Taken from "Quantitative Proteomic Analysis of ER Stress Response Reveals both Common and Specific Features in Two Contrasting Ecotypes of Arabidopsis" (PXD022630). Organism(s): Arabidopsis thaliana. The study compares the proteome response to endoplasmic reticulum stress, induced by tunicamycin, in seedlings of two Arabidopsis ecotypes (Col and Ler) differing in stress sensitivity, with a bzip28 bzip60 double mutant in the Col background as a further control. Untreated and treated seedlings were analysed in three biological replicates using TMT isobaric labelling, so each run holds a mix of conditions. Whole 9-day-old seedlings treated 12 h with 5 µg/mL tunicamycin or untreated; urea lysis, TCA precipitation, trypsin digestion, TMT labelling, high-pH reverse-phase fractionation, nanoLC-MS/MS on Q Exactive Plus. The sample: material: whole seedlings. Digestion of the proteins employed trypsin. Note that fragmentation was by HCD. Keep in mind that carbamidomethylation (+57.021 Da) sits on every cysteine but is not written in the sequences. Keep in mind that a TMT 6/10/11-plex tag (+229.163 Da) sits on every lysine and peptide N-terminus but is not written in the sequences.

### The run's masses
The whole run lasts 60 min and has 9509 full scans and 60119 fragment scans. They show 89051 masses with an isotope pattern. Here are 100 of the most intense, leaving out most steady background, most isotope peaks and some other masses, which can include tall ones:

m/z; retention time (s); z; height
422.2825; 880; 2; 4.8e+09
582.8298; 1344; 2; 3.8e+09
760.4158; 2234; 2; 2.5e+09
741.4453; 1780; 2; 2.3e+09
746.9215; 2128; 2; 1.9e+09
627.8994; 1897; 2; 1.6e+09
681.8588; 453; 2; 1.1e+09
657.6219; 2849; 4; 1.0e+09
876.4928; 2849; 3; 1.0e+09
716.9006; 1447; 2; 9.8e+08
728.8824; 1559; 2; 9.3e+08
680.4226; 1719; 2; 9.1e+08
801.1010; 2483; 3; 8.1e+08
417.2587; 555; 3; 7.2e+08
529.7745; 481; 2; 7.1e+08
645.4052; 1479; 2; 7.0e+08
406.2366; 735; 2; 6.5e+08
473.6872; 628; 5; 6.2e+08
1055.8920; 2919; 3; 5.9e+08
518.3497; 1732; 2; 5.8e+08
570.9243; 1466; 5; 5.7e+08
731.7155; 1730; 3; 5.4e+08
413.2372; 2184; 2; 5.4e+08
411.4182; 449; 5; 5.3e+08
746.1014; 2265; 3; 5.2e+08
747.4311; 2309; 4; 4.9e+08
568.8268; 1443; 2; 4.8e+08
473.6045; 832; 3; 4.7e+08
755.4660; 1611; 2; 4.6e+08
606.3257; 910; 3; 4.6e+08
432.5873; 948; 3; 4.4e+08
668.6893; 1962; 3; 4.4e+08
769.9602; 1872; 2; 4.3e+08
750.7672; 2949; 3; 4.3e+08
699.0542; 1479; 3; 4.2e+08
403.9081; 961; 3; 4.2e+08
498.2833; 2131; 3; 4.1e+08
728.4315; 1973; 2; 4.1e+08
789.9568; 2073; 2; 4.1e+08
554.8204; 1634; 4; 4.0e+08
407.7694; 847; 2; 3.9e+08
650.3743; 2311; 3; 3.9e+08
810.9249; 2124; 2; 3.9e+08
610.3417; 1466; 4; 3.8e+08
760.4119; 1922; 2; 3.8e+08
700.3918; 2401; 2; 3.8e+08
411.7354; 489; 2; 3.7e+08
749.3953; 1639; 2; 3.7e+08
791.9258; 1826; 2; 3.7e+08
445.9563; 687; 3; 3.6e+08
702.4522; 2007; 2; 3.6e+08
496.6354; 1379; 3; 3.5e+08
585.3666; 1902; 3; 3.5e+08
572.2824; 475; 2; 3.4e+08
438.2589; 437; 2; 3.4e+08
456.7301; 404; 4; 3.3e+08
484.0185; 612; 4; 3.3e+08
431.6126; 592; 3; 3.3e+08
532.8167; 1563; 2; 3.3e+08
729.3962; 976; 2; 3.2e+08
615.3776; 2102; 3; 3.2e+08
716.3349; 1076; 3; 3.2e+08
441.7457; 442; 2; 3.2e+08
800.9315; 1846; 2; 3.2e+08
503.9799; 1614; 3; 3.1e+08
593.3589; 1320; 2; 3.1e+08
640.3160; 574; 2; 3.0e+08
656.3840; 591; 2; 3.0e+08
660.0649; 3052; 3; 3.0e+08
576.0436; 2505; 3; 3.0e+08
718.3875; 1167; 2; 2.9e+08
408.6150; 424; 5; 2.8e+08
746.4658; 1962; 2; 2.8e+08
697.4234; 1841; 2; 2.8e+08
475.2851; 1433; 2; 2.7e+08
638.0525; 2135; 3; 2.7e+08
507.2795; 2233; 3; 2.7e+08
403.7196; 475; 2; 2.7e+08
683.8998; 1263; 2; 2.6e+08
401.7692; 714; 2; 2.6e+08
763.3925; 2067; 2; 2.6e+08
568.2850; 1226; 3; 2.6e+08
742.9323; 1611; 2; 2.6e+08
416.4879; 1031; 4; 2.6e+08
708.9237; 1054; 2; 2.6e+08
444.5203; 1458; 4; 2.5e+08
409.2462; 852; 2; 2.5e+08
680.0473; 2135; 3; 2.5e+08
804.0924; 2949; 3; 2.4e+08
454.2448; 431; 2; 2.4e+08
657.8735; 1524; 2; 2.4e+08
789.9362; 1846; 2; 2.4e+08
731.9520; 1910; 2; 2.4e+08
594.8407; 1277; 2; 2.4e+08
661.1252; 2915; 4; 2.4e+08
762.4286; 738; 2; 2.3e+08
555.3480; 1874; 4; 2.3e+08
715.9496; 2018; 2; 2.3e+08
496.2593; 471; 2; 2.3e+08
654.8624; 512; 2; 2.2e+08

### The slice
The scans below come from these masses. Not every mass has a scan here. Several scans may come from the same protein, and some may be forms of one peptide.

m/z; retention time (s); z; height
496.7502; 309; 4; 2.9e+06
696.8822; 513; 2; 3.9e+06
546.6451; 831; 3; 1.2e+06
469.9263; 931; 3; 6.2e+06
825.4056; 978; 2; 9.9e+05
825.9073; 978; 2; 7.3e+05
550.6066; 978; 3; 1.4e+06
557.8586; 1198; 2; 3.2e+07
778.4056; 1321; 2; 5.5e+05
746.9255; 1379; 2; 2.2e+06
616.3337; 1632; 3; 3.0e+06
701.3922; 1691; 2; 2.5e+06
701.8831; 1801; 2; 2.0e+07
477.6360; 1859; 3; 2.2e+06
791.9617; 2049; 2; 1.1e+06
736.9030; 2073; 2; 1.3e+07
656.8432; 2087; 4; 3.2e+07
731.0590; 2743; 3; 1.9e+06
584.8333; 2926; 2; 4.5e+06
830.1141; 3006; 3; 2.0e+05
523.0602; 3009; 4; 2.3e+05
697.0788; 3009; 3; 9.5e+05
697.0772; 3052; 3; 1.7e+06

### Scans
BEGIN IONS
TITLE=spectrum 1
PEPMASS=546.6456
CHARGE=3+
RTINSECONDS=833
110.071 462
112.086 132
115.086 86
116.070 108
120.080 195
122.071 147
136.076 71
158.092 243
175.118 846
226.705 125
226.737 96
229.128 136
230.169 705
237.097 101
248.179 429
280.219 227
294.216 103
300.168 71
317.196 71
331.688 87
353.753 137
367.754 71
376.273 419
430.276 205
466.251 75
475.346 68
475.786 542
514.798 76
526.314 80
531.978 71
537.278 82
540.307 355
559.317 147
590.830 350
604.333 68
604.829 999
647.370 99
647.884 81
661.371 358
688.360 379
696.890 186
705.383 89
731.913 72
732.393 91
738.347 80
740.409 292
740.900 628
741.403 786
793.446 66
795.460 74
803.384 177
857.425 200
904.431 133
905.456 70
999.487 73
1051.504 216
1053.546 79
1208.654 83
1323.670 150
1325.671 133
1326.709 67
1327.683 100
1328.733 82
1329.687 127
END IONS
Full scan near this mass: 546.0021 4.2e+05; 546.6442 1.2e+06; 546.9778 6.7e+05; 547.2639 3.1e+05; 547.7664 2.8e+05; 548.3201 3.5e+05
Matches:
1) KFTDEEIAAR: 0.99
Protein: At4g25870 (At4g25870, Q9SVZ8)
Assigned peaks: R-NH3 immonium at 112.086; F immonium at 120.080; y1-NH3 at 158.092; y1 at 175.118; y2-NH3 at 229.128; cleaved tag at 230.169; b1 2+ at 294.216; y3-NH3 at 300.168; b2 2+ at 367.754; y4 at 430.276; b4 2+ at 475.786; b5 2+ at 540.307; y5 at 559.317; b6 2+ at 604.829; b7 2+ at 661.371; y6 at 688.360; b8 2+ at 696.890; y7 at 803.384; y8 at 904.431; y9 at 1051.504; b6 at 1208.654

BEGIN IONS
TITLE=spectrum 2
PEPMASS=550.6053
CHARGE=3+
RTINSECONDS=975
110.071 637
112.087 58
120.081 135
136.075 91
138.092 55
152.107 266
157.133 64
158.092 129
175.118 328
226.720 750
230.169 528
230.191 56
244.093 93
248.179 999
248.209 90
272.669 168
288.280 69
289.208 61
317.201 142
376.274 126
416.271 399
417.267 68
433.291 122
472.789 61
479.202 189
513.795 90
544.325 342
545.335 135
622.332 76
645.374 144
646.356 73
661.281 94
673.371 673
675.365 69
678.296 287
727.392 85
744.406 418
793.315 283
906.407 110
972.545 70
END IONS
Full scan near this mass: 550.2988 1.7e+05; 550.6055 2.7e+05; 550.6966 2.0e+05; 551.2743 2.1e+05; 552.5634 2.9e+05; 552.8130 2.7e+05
Matches:
1) SVQEALDQACSGR: 0.99
Protein: ABC transporter B family member 1 (ABCB1, Q9ZR72)
Assigned peaks: R-NH3 immonium at 112.087; y1-NH3 at 158.092; y1 at 175.118; cleaved tag at 230.169; internal DQ at 244.093; a1 at 289.208; b1 at 317.201; b2 at 416.271; b2 M+1 at 417.267; y4 at 479.202; b3 at 544.325; b3 M+1 at 545.335; a4 at 645.374; y6-NH3 at 661.281; b4 at 673.371; y6 at 678.296; b5-NH3 at 727.392; b5 at 744.406; y7 at 793.315; y8 at 906.407

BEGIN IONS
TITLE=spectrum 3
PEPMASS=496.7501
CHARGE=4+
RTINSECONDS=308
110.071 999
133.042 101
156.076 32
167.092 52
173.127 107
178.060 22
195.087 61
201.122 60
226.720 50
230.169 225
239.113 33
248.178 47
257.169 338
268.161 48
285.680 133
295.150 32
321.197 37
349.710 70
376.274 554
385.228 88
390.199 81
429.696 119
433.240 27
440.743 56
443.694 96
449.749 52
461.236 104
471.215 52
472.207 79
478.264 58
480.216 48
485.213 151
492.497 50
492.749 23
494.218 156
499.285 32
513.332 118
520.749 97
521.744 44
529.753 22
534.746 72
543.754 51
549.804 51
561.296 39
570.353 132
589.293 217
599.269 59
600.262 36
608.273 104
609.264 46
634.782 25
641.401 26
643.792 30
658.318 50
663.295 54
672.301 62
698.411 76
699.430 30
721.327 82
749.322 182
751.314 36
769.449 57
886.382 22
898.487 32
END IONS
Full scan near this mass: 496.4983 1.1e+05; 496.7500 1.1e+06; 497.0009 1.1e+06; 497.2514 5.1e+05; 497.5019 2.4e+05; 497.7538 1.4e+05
Matches:
1) CAQCHTVEAGAGHK: 0.99
Protein: Cytochrome c-1 (CYTC-1, O23138)
Assigned peaks: H immonium at 110.071; C(cam) immonium at 133.042; internal GH-CO at 167.092; internal TV-CO at 173.127; internal GH at 195.087; internal TV at 201.122; cleaved tag at 230.169; internal HT at 239.113; y2 2+ at 257.169; y3 2+ at 285.680; y4 2+ at 321.197; y5 2+ at 349.710; y1 at 376.274; y6 2+ at 385.228; b1 at 390.199; a2 at 433.240; y7-H2O 2+ at 440.743; b5 2+ at 443.694; y7 2+ at 449.749; b2 at 461.236; b6-H2O 2+ at 485.213; parent-NH3 4+ at 492.497; parent-NH3 4+ M+1 at 492.749; b6 2+ at 494.218; y8 2+ at 499.285; y2 at 513.332; b7-H2O 2+ at 534.746; b7 2+ at 543.754; y9 2+ at 549.804; a3 at 561.296; y3 at 570.353; b3 at 589.293; b8-H2O 2+ at 599.269; b8 2+ at 608.273; b9-H2O 2+ at 634.782; b9 2+ at 643.792; b10-H2O 2+ at 663.295; b10 2+ at 672.301; y5 at 698.411; a4 at 721.327; b4 at 749.322; y6 at 769.449; b5 at 886.382; y7 at 898.487

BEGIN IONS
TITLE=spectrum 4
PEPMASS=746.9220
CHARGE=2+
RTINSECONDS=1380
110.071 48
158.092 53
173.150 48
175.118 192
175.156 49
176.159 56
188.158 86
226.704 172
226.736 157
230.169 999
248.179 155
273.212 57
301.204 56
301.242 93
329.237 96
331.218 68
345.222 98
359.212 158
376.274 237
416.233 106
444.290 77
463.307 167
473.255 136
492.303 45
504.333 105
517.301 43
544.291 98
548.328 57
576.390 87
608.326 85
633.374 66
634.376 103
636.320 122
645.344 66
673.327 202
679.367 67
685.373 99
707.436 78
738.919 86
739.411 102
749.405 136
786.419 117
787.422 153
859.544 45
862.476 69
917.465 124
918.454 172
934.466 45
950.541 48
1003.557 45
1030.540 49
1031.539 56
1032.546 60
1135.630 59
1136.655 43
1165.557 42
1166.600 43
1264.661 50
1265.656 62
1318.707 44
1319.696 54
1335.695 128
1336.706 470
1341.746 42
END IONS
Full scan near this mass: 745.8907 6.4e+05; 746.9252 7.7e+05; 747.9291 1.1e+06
Matches:
1) ENAELMISK: 0.99
Protein: Haloacid dehalogenase-like hydrolase domain-containing protein Sgpp (SGPP, Q9ZVJ5)
Assigned peaks: cleaved tag at 230.169; a1 at 331.218; b1 at 359.212; y1 at 376.274; y2 at 463.307; b2 at 473.255; b3 at 544.291; y3 at 576.390; a4 at 645.344; b4 at 673.327; y4 at 707.436; b5 at 786.419; b6 at 917.465; y7-NH3 at 1003.557; b7 at 1030.540; b7 M+1 at 1031.539; b7 M+2 at 1032.546

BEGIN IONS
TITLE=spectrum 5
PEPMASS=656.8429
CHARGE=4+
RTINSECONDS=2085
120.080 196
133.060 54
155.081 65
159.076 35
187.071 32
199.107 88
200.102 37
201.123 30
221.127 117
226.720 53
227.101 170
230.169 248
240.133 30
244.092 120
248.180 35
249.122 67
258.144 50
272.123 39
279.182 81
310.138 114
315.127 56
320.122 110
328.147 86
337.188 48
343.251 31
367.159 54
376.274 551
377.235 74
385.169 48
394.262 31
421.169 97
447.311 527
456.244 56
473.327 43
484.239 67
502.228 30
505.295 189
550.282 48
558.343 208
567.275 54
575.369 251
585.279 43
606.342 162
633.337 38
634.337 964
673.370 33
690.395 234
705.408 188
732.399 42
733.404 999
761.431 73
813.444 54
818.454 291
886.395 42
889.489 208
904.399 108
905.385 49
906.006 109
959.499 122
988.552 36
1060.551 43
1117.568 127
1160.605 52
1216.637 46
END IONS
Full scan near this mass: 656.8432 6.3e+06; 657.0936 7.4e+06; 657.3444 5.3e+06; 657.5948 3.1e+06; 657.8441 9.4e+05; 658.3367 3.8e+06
Matches:
1) FQEVPETGVSFADVAGADQAK: 0.50
2) FQEVPETGVTFGDVAGADQAK: 0.40
Assigned peaks for the first candidate: F immonium at 120.080; internal TG at 159.076; internal AD at 187.071; internal PE-CO at 199.107; internal QA at 200.102; internal PE at 227.101; cleaved tag at 230.169; internal TGV-H2O at 240.133; internal DQ at 244.092; internal TGV at 258.144; internal PET-H2O at 310.138; internal ADQ at 315.127; internal PET at 328.147; y4-NH3 2+ at 337.188; y1 at 376.274; b1 at 377.235; internal PETG at 385.169; internal SFAD at 421.169; y2 at 447.311; internal PETGV at 484.239; b2 at 505.295; y3-NH3 at 558.343; y3 at 575.369; a3 at 606.342; b3 at 634.337; y4-NH3 at 673.370; y4 at 690.395; a4 at 705.408; b4 at 733.404; y5 at 761.431; y6 at 818.454; y7 at 889.489; b6 at 959.499; y8 at 988.552; b7 at 1060.551; b8 at 1117.568; b9 at 1216.637

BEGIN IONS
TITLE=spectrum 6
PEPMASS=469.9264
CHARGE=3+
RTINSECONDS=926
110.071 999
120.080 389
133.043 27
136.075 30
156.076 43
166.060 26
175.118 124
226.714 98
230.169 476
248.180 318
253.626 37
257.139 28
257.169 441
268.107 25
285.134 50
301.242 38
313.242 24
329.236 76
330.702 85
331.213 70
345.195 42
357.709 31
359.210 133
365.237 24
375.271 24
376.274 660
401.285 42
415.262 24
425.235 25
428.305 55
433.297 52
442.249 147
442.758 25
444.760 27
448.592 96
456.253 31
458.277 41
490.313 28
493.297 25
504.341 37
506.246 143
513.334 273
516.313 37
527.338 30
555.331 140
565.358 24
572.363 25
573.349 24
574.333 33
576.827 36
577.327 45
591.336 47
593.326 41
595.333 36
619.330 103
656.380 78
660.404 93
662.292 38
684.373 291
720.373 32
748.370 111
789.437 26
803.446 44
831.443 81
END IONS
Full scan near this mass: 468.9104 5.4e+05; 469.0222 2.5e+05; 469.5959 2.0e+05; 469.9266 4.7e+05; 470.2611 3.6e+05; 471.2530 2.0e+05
Matches:
1) EM[Oxidation]LEFHK: 0.90
2) EM[Oxidation]IEFHK: 0.10
Protein: Mannose-1-phosphate guanylyltransferase 1 (CYT1, O22287) (or a close relative)
Assigned peaks for the first candidate: H immonium at 110.071; F immonium at 120.080; cleaved tag at 230.169; internal FH-CO at 257.139; y2 2+ at 257.169; internal FH at 285.134; y3 2+ at 330.702; a1 at 331.213; b1 at 359.210; y1 at 376.274; b2-CH4SO at 442.249; y5-H2O 2+ at 442.758; parent-CH4SO 3+ at 448.592; b2 at 506.246; y2 at 513.334; b3-CH4SO at 555.331; a3 at 591.336; b3 at 619.330; y3 at 660.404; b4-CH4SO at 684.373; a4 at 720.373; b4 at 748.370; y4 at 789.437; b5-CH4SO at 831.443

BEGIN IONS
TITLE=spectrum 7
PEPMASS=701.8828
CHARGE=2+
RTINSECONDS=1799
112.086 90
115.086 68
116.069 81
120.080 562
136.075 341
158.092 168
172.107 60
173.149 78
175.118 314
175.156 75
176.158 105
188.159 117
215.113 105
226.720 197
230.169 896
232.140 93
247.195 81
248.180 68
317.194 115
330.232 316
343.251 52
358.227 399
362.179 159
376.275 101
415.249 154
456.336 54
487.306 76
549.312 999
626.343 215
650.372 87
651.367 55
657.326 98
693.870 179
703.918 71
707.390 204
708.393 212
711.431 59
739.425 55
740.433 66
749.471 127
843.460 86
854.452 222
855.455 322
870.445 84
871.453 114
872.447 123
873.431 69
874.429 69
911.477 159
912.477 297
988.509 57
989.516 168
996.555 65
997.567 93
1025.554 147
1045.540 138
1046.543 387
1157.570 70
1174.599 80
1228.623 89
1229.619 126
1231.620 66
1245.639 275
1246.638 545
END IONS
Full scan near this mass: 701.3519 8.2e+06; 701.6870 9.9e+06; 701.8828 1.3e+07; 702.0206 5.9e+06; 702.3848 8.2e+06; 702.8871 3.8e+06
Matches:
1) QGPNLN[Deamidated]GLFGR: 0.99
Protein: Cytochrome c-1 (CYTC-1, O23138) (or a close relative)
Assigned peaks: R-NH3 immonium at 112.086; F immonium at 120.080; y1-NH3 at 158.092; y1 at 175.118; y2-NH3 at 215.113; cleaved tag at 230.169; y2 at 232.140; a1 at 330.232; b1 at 358.227; y3-NH3 at 362.179; b2 at 415.249; y5 at 549.312; b4 at 626.343; a5 at 711.431; b5 at 739.425; b6 at 854.452; b7 at 911.477; y9 at 988.509; y10 at 1045.540

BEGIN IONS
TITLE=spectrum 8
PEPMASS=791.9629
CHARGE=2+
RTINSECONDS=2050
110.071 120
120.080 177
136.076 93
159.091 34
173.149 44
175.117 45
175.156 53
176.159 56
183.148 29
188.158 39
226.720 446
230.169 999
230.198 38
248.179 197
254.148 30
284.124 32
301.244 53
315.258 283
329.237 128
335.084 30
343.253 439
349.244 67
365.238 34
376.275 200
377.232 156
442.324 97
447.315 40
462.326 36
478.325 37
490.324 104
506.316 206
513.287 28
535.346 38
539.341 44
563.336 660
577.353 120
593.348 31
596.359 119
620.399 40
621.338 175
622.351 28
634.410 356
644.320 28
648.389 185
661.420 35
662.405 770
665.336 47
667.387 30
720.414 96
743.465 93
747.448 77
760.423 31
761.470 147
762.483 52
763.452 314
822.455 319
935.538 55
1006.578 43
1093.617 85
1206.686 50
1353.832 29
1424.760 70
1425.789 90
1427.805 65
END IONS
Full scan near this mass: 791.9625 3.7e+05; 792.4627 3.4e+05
Matches:
1) FISALPEGYK: 0.99
Protein: ABC transporter B family member 1 (ABCB1, Q9ZR72)
Assigned peaks: F immonium at 120.080; Y immonium at 136.076; cleaved tag at 230.169; internal PEG at 284.124; a1 at 349.244; y1 at 376.275; b1 at 377.232; a2 at 462.326; b2 at 490.324; y2 at 539.341; b3 at 577.353; y3 at 596.359; a4 at 620.399; b4 at 648.389; b5-H2O at 743.465; b5 at 761.470; b5 M+1 at 762.483; y5 at 822.455; y6 at 935.538; y7 at 1006.578; y8 at 1093.617; y9 at 1206.686

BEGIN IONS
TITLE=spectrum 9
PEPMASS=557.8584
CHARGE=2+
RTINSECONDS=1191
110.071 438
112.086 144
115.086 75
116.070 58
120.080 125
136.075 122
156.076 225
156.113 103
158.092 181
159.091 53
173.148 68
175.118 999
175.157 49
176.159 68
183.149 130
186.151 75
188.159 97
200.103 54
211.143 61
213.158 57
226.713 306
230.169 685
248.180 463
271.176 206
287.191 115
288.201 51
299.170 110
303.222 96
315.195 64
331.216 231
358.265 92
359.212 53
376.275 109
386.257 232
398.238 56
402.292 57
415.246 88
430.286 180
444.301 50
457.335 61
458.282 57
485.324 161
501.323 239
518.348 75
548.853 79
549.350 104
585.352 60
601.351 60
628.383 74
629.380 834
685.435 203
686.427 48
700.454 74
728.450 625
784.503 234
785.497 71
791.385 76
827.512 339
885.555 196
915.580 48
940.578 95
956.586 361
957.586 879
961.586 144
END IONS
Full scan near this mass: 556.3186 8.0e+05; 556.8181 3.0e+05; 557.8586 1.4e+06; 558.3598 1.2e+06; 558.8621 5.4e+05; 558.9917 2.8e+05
Matches:
1) TVAQVVLR: 0.99
Protein: a variant or close relative of Putative NADPH dependent mannose 6-phosphate reductase (Q8LD92)
Assigned peaks: R-NH3 immonium at 112.086; y1-NH3 at 158.092; y1 at 175.118; internal AQ at 200.103; internal VL at 213.158; cleaved tag at 230.169; y2-NH3 at 271.176; y2 at 288.201; internal VAQ at 299.170; a1 at 303.222; b1 at 331.216; internal VAQV at 398.238; a2 at 402.292; b2 at 430.286; b3 at 501.323; parent-H2O 2+ at 548.853; parent-NH3 2+ at 549.350; b4 at 629.380; y6 at 685.435; y6 M+1 at 686.427; a5 at 700.454; b5 at 728.450; y7 at 784.503; y7 M+1 at 785.497; b6 at 827.512

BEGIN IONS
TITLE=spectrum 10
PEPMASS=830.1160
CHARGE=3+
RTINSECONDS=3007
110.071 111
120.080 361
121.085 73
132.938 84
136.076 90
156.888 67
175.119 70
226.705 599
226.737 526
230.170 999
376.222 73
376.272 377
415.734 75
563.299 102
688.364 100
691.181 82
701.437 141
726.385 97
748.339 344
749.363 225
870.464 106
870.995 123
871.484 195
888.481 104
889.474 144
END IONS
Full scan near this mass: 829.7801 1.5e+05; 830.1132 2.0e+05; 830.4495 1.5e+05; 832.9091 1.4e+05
Matches: unidentified

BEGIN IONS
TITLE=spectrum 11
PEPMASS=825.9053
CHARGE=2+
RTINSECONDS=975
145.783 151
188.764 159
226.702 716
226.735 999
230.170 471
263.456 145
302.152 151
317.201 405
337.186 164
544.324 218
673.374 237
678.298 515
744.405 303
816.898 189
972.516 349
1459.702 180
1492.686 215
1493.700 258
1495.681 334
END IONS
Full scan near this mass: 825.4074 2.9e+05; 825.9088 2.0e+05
Matches:
1) SVQEALDQACSGR via the M+1 peak: 0.90
Protein: ABC transporter B family member 1 (ABCB1, Q9ZR72)
Assigned peaks: cleaved tag at 230.170; b1 at 317.201; b3 at 544.324; b4 at 673.374; y6 at 678.298; b5 at 744.405; parent-NH3 2+ at 816.898; b7 at 972.516

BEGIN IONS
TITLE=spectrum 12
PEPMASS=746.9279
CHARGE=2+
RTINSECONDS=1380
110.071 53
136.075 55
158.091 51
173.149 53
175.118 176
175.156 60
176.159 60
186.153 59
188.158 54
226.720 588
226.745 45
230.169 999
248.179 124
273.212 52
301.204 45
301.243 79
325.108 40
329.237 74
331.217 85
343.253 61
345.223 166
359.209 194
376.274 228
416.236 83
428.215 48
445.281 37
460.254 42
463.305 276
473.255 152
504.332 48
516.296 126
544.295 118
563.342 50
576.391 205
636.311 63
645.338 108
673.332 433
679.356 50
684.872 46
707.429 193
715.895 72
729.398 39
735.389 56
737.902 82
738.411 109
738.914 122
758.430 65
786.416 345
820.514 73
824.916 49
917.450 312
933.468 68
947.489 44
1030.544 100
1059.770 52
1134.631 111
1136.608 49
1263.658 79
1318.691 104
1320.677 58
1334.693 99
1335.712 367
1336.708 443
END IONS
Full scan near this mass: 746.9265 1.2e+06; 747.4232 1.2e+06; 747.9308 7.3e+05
Same precursor as scan 4 and at about the same time. Recurring here: that scan's b4, b5, b6, b7, y1, y2, y3 and y4.
Matches:
1) ENAELMISK: 0.90
Protein: Haloacid dehalogenase-like hydrolase domain-containing protein Sgpp (SGPP, Q9ZVJ5)
Assigned peaks: cleaved tag at 230.169; a1 at 331.217; b1 at 359.209; y1 at 376.274; internal NAEL at 428.215; y2 at 463.305; b2 at 473.255; a3 at 516.296; b3 at 544.295; y3 at 576.391; a4 at 645.338; b4 at 673.332; y4 at 707.429; parent-NH3 2+ at 738.411; parent-NH3 2+ M+1 at 738.914; a5 at 758.430; b5 at 786.416; y5 at 820.514; b6 at 917.450; b7 at 1030.544; y8 at 1134.631

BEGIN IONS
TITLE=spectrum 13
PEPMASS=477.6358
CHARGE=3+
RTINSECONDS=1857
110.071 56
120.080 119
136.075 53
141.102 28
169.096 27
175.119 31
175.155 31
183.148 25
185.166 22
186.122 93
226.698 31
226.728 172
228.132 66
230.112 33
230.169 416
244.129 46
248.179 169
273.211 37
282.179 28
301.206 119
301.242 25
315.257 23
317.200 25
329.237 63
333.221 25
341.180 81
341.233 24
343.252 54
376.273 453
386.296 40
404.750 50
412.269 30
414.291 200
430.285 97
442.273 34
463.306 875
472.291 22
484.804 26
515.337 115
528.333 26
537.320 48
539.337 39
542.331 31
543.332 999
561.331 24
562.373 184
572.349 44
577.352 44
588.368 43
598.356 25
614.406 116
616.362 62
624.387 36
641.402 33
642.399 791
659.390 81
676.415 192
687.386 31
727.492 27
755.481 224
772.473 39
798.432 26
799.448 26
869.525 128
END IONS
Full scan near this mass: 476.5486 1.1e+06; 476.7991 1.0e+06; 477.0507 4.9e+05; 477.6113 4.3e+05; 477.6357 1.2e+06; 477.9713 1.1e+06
Matches:
1) ALEVLNVSK: 0.99
Protein: Haloacid dehalogenase-like hydrolase domain-containing protein Sgpp (SGPP, Q9ZVJ5)
Assigned peaks: internal LN at 228.132; cleaved tag at 230.169; a1 at 273.211; b1 at 301.206; y1 at 376.273; a2 at 386.296; b2 at 414.291; y2 at 463.306; a3 at 515.337; b3 at 543.332; y3 at 562.373; a4 at 614.406; b4-H2O at 624.387; b4 at 642.399; y4-NH3 at 659.390; y4 at 676.415; a5 at 727.492; b5 at 755.481; y5-NH3 at 772.473; b6 at 869.525

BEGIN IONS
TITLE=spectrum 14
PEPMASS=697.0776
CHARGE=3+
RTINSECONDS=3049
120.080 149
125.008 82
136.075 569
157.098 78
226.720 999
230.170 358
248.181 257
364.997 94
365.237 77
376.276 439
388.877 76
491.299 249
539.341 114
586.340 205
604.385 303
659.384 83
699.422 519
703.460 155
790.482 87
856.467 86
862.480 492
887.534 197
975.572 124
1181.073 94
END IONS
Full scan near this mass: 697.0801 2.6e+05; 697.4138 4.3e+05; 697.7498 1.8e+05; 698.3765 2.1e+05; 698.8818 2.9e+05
Matches:
1) IN[Deamidated]AGIYLLNPSVLDK: 0.95
Protein: Mannose-1-phosphate guanylyltransferase 1 (CYT1, O22287)
Assigned peaks: Y immonium at 136.075; cleaved tag at 230.170; y1 at 376.276; y2 at 491.299; b4 at 586.340; y3 at 604.385; b5 at 699.422; y4 at 703.460; y5 at 790.482; b6 at 862.480; y6 at 887.534; b7 at 975.572

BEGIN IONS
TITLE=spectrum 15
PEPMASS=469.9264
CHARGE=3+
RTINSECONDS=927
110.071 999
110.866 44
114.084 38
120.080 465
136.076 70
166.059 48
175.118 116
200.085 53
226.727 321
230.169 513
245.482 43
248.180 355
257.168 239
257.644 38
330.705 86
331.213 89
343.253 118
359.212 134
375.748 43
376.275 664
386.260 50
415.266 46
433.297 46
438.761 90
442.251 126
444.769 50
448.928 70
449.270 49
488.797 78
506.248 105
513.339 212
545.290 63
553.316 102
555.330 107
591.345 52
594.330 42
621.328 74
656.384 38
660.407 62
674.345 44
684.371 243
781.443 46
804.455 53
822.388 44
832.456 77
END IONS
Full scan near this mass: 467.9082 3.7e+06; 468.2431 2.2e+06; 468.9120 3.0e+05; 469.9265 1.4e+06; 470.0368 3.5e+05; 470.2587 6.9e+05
The same precursor as scan 6 and at about the same time. The peaks in common include scan 6's b1, b2, y1, y2, y2 2+, y3 and y3 2+.
Matches:
1) EM[Oxidation]LEFHK: 0.85
2) EM[Oxidation]IEFHK: 0.10
Protein: Mannose-1-phosphate guanylyltransferase 1 (CYT1, O22287) (or a close relative)
Assigned peaks for the first candidate: H immonium at 110.071; F immonium at 120.080; cleaved tag at 230.169; y2 2+ at 257.168; y3 2+ at 330.705; a1 at 331.213; b1 at 359.212; y1 at 376.275; b2-CH4SO at 442.251; b2 at 506.248; y2 at 513.339; b3-CH4SO at 555.330; a3 at 591.345; y3 at 660.407; b4-CH4SO at 684.371

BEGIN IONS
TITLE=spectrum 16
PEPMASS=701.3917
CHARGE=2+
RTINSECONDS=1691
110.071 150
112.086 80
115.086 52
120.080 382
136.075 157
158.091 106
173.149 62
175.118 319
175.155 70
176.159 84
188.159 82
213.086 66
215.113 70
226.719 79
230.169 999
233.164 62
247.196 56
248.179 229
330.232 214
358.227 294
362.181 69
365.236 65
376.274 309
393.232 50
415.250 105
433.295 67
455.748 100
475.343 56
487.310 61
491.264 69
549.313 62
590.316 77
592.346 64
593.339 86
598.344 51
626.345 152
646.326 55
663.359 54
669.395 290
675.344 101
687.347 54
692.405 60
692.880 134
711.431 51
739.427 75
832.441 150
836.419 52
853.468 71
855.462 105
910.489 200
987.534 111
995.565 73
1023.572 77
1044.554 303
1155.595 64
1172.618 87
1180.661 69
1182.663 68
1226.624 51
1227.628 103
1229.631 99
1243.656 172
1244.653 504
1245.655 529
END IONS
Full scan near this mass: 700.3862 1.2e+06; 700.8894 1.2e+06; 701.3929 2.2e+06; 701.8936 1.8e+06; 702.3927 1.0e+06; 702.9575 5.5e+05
Relative to scan 7, the neutral mass is about 0.98 Da lighter. The peaks in common include that scan's b1, b2, b4, b5, y1 and y5. Shifted by that mass: that scan's b6 to 853.468, b7 to 910.489, y9 to 987.534, y10 to 1044.554.
Matches:
1) QGPNLNGLFGR: 0.99
Protein: Cytochrome c-1 (CYTC-1, O23138) (or a close relative)
Assigned peaks: R-NH3 immonium at 112.086; F immonium at 120.080; y1-NH3 at 158.091; y1 at 175.118; y2-NH3 at 215.113; cleaved tag at 230.169; a1 at 330.232; b1 at 358.227; y3-NH3 at 362.181; b2 at 415.250; y5 at 549.313; a4 at 598.344; b4 at 626.345; y6-NH3 at 646.326; y6 at 663.359; parent-NH3 2+ at 692.880; a5 at 711.431; b5 at 739.427; b6 at 853.468; b7 at 910.489; y9 at 987.534; a8 at 995.565; b8 at 1023.572; y10 at 1044.554

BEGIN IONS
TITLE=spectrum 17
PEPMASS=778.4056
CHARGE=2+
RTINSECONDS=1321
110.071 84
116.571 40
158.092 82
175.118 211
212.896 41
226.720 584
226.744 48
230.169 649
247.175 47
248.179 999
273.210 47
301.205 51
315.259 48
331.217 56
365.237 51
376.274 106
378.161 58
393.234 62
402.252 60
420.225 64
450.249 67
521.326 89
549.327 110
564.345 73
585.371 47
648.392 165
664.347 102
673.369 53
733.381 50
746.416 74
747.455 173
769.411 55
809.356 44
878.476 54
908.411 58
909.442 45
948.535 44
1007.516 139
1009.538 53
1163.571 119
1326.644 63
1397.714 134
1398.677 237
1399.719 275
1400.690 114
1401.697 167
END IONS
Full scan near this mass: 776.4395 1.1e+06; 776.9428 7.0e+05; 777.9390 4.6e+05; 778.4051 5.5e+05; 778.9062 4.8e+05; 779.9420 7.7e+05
Matches:
1) YGVVVMEESTGR: 0.90
Protein: Mannose-1-phosphate guanylyltransferase 1 (CYT1, O22287)
Assigned peaks: y1-NH3 at 158.092; y1 at 175.118; cleaved tag at 230.169; a1 at 365.237; b1 at 393.234; y4 at 420.225; b2 at 450.249; a3 at 521.326; b3 at 549.327; b4 at 648.392; b5 at 747.455; parent-H2O 2+ at 769.411; y7 at 809.356; b6 at 878.476; y8 at 908.411; b7 at 1007.516; y11 at 1163.571

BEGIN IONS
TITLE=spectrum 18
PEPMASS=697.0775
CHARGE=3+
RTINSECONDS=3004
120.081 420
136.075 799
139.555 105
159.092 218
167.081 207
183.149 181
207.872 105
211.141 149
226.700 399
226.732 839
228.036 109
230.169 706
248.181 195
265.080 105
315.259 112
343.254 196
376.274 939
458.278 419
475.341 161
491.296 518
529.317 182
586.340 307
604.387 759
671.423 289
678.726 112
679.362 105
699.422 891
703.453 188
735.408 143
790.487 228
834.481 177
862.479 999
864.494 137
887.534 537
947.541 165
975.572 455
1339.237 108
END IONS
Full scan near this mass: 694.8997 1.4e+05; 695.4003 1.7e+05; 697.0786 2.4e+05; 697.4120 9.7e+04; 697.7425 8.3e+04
The same precursor as scan 14. Recurring here: that scan's b6, b7, y1, y2, y3, y4, y5 and y6.
Matches:
1) IN[Deamidated]AGIYLLNPSVLDK: 0.99
Protein: Mannose-1-phosphate guanylyltransferase 1 (CYT1, O22287)
Assigned peaks: Y immonium at 136.075; cleaved tag at 230.169; a1 at 315.259; b1 at 343.254; y1 at 376.274; b2 at 458.278; y2 at 491.296; b3 at 529.317; b4 at 586.340; y3 at 604.387; a5 at 671.423; b5 at 699.422; y4 at 703.453; y5 at 790.487; a6 at 834.481; b6 at 862.479; y6 at 887.534; b7 at 975.572

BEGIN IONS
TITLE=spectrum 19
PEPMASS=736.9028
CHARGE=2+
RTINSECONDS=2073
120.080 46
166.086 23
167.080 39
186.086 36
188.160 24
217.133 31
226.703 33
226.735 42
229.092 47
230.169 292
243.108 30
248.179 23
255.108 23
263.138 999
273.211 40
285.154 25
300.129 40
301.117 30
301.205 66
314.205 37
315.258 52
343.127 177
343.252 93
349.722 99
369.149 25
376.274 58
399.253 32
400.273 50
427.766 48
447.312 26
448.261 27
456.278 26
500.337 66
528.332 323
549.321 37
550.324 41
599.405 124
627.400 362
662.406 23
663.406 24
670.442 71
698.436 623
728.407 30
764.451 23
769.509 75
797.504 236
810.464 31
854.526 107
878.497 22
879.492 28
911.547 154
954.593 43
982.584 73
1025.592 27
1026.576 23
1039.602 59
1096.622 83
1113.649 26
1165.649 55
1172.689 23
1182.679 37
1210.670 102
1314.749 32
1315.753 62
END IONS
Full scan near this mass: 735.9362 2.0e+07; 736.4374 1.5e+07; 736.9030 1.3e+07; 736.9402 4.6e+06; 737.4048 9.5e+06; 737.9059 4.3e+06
Matches:
1) IGQVAVGGAGGNPF: 0.99
Protein: ATP-dependent zinc metalloprotease FTSH 5, chloroplastic (FTSH5, Q9FH02)
Assigned peaks: F immonium at 120.080; y1 at 166.086; internal GQ at 186.086; internal GGN at 229.092; cleaved tag at 230.169; internal GGAG at 243.108; y2 at 263.138; internal GQV at 285.154; internal AGGN at 300.129; a1 at 315.258; b1 at 343.252; b2 at 400.273; a3 at 500.337; b3 at 528.332; a4 at 599.405; b4 at 627.400; a5 at 670.442; b5 at 698.436; a6 at 769.509; b6 at 797.504; b7 at 854.526; b8 at 911.547; a9 at 954.593; b9 at 982.584; b10 at 1039.602; b11 at 1096.622; a12 at 1182.679; b12 at 1210.670

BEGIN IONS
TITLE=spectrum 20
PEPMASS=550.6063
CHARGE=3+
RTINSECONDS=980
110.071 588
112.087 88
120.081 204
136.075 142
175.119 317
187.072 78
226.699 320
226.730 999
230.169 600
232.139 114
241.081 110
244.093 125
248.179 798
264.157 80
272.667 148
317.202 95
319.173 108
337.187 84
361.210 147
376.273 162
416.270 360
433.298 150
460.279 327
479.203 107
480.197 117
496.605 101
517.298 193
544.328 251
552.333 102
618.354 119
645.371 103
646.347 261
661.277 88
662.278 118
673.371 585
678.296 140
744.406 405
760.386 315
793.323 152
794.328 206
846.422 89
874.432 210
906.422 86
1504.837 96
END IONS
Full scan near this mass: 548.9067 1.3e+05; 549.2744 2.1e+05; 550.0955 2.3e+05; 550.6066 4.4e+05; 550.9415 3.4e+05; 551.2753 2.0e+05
Same precursor as scan 2 and at about the same time. Shared peaks include that scan's b2, b3, b4, b5, y1, y4, y6 and y7.
Matches:
1) SVQEALDQACSGR: 0.99
Protein: ABC transporter B family member 1 (ABCB1, Q9ZR72)
Assigned peaks: R-NH3 immonium at 112.087; y1 at 175.119; cleaved tag at 230.169; y2 at 232.139; b1 at 317.202; y3 at 319.173; b2 at 416.270; y4 at 479.203; b3 at 544.328; a4 at 645.371; y6-NH3 at 661.277; b4 at 673.371; y6 at 678.296; b5 at 744.406; y7 at 793.323

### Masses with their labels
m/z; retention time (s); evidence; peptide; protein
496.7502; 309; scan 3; CAQCHTVEAGAGHK; CYTC-1
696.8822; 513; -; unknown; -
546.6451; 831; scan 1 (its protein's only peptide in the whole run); KFTDEEIAAR; At4g25870 (Q9SVZ8) (rests on one peptide)
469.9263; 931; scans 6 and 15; EM[Oxidation]LEFHK; CYT1 (or a close relative)
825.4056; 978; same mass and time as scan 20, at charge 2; SVQEALDQACSGR; ABCB1
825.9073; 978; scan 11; SVQEALDQACSGR via the M+1 peak; ABCB1
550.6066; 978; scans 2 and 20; SVQEALDQACSGR; ABCB1
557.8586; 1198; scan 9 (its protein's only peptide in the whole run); TVAQVVLR; a variant or close relative of Putative NADPH dependent mannose 6-phosphate reductase (Q8LD92) (rests on one peptide)
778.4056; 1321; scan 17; YGVVVMEESTGR; CYT1
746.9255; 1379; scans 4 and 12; ENAELMISK; SGPP
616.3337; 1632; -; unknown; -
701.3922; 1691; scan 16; QGPNLNGLFGR; CYTC-1 (or a close relative)
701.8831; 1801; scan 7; QGPNLN[Deamidated]GLFGR; CYTC-1 (or a close relative)
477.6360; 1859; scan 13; ALEVLNVSK; SGPP
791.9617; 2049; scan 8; FISALPEGYK; ABCB1
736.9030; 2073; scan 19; IGQVAVGGAGGNPF; FTSH5
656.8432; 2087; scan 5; FQEVPETGVSFADVAGADQAK (uncertain); -
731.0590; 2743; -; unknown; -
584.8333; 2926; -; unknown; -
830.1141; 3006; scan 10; unknown; -
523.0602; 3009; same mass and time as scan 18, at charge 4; IN[Deamidated]AGIYLLNPSVLDK; CYT1
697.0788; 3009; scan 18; IN[Deamidated]AGIYLLNPSVLDK; CYT1
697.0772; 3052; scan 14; IN[Deamidated]AGIYLLNPSVLDK; CYT1

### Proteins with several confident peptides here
- Scans 2, 8, 11 and 20: 2 peptides of ABC transporter B family member 1 (ABCB1, Q9ZR72). These scans cover residues 1144-1153 and 1200-1212 of its 1286 residues.
- Scans 3, 7 and 16: 2 peptides of Cytochrome c-1 (CYTC-1, O23138). These scans cover residues 23-47 of its 114 residues. 1 of the peptides could also come from a close relative.
- Scans 4, 12 and 13: 2 peptides of Haloacid dehalogenase-like hydrolase domain-containing protein Sgpp (SGPP, Q9ZVJ5). These scans cover residues 136-144 and 173-181 of its 244 residues.
- Scans 6, 14, 15, 17 and 18: 3 peptides of Mannose-1-phosphate guanylyltransferase 1 (CYT1, O22287). These scans cover residues 120-126, 145-156 and 172-186 of its 361 residues. 1 of the peptides could also come from a close relative.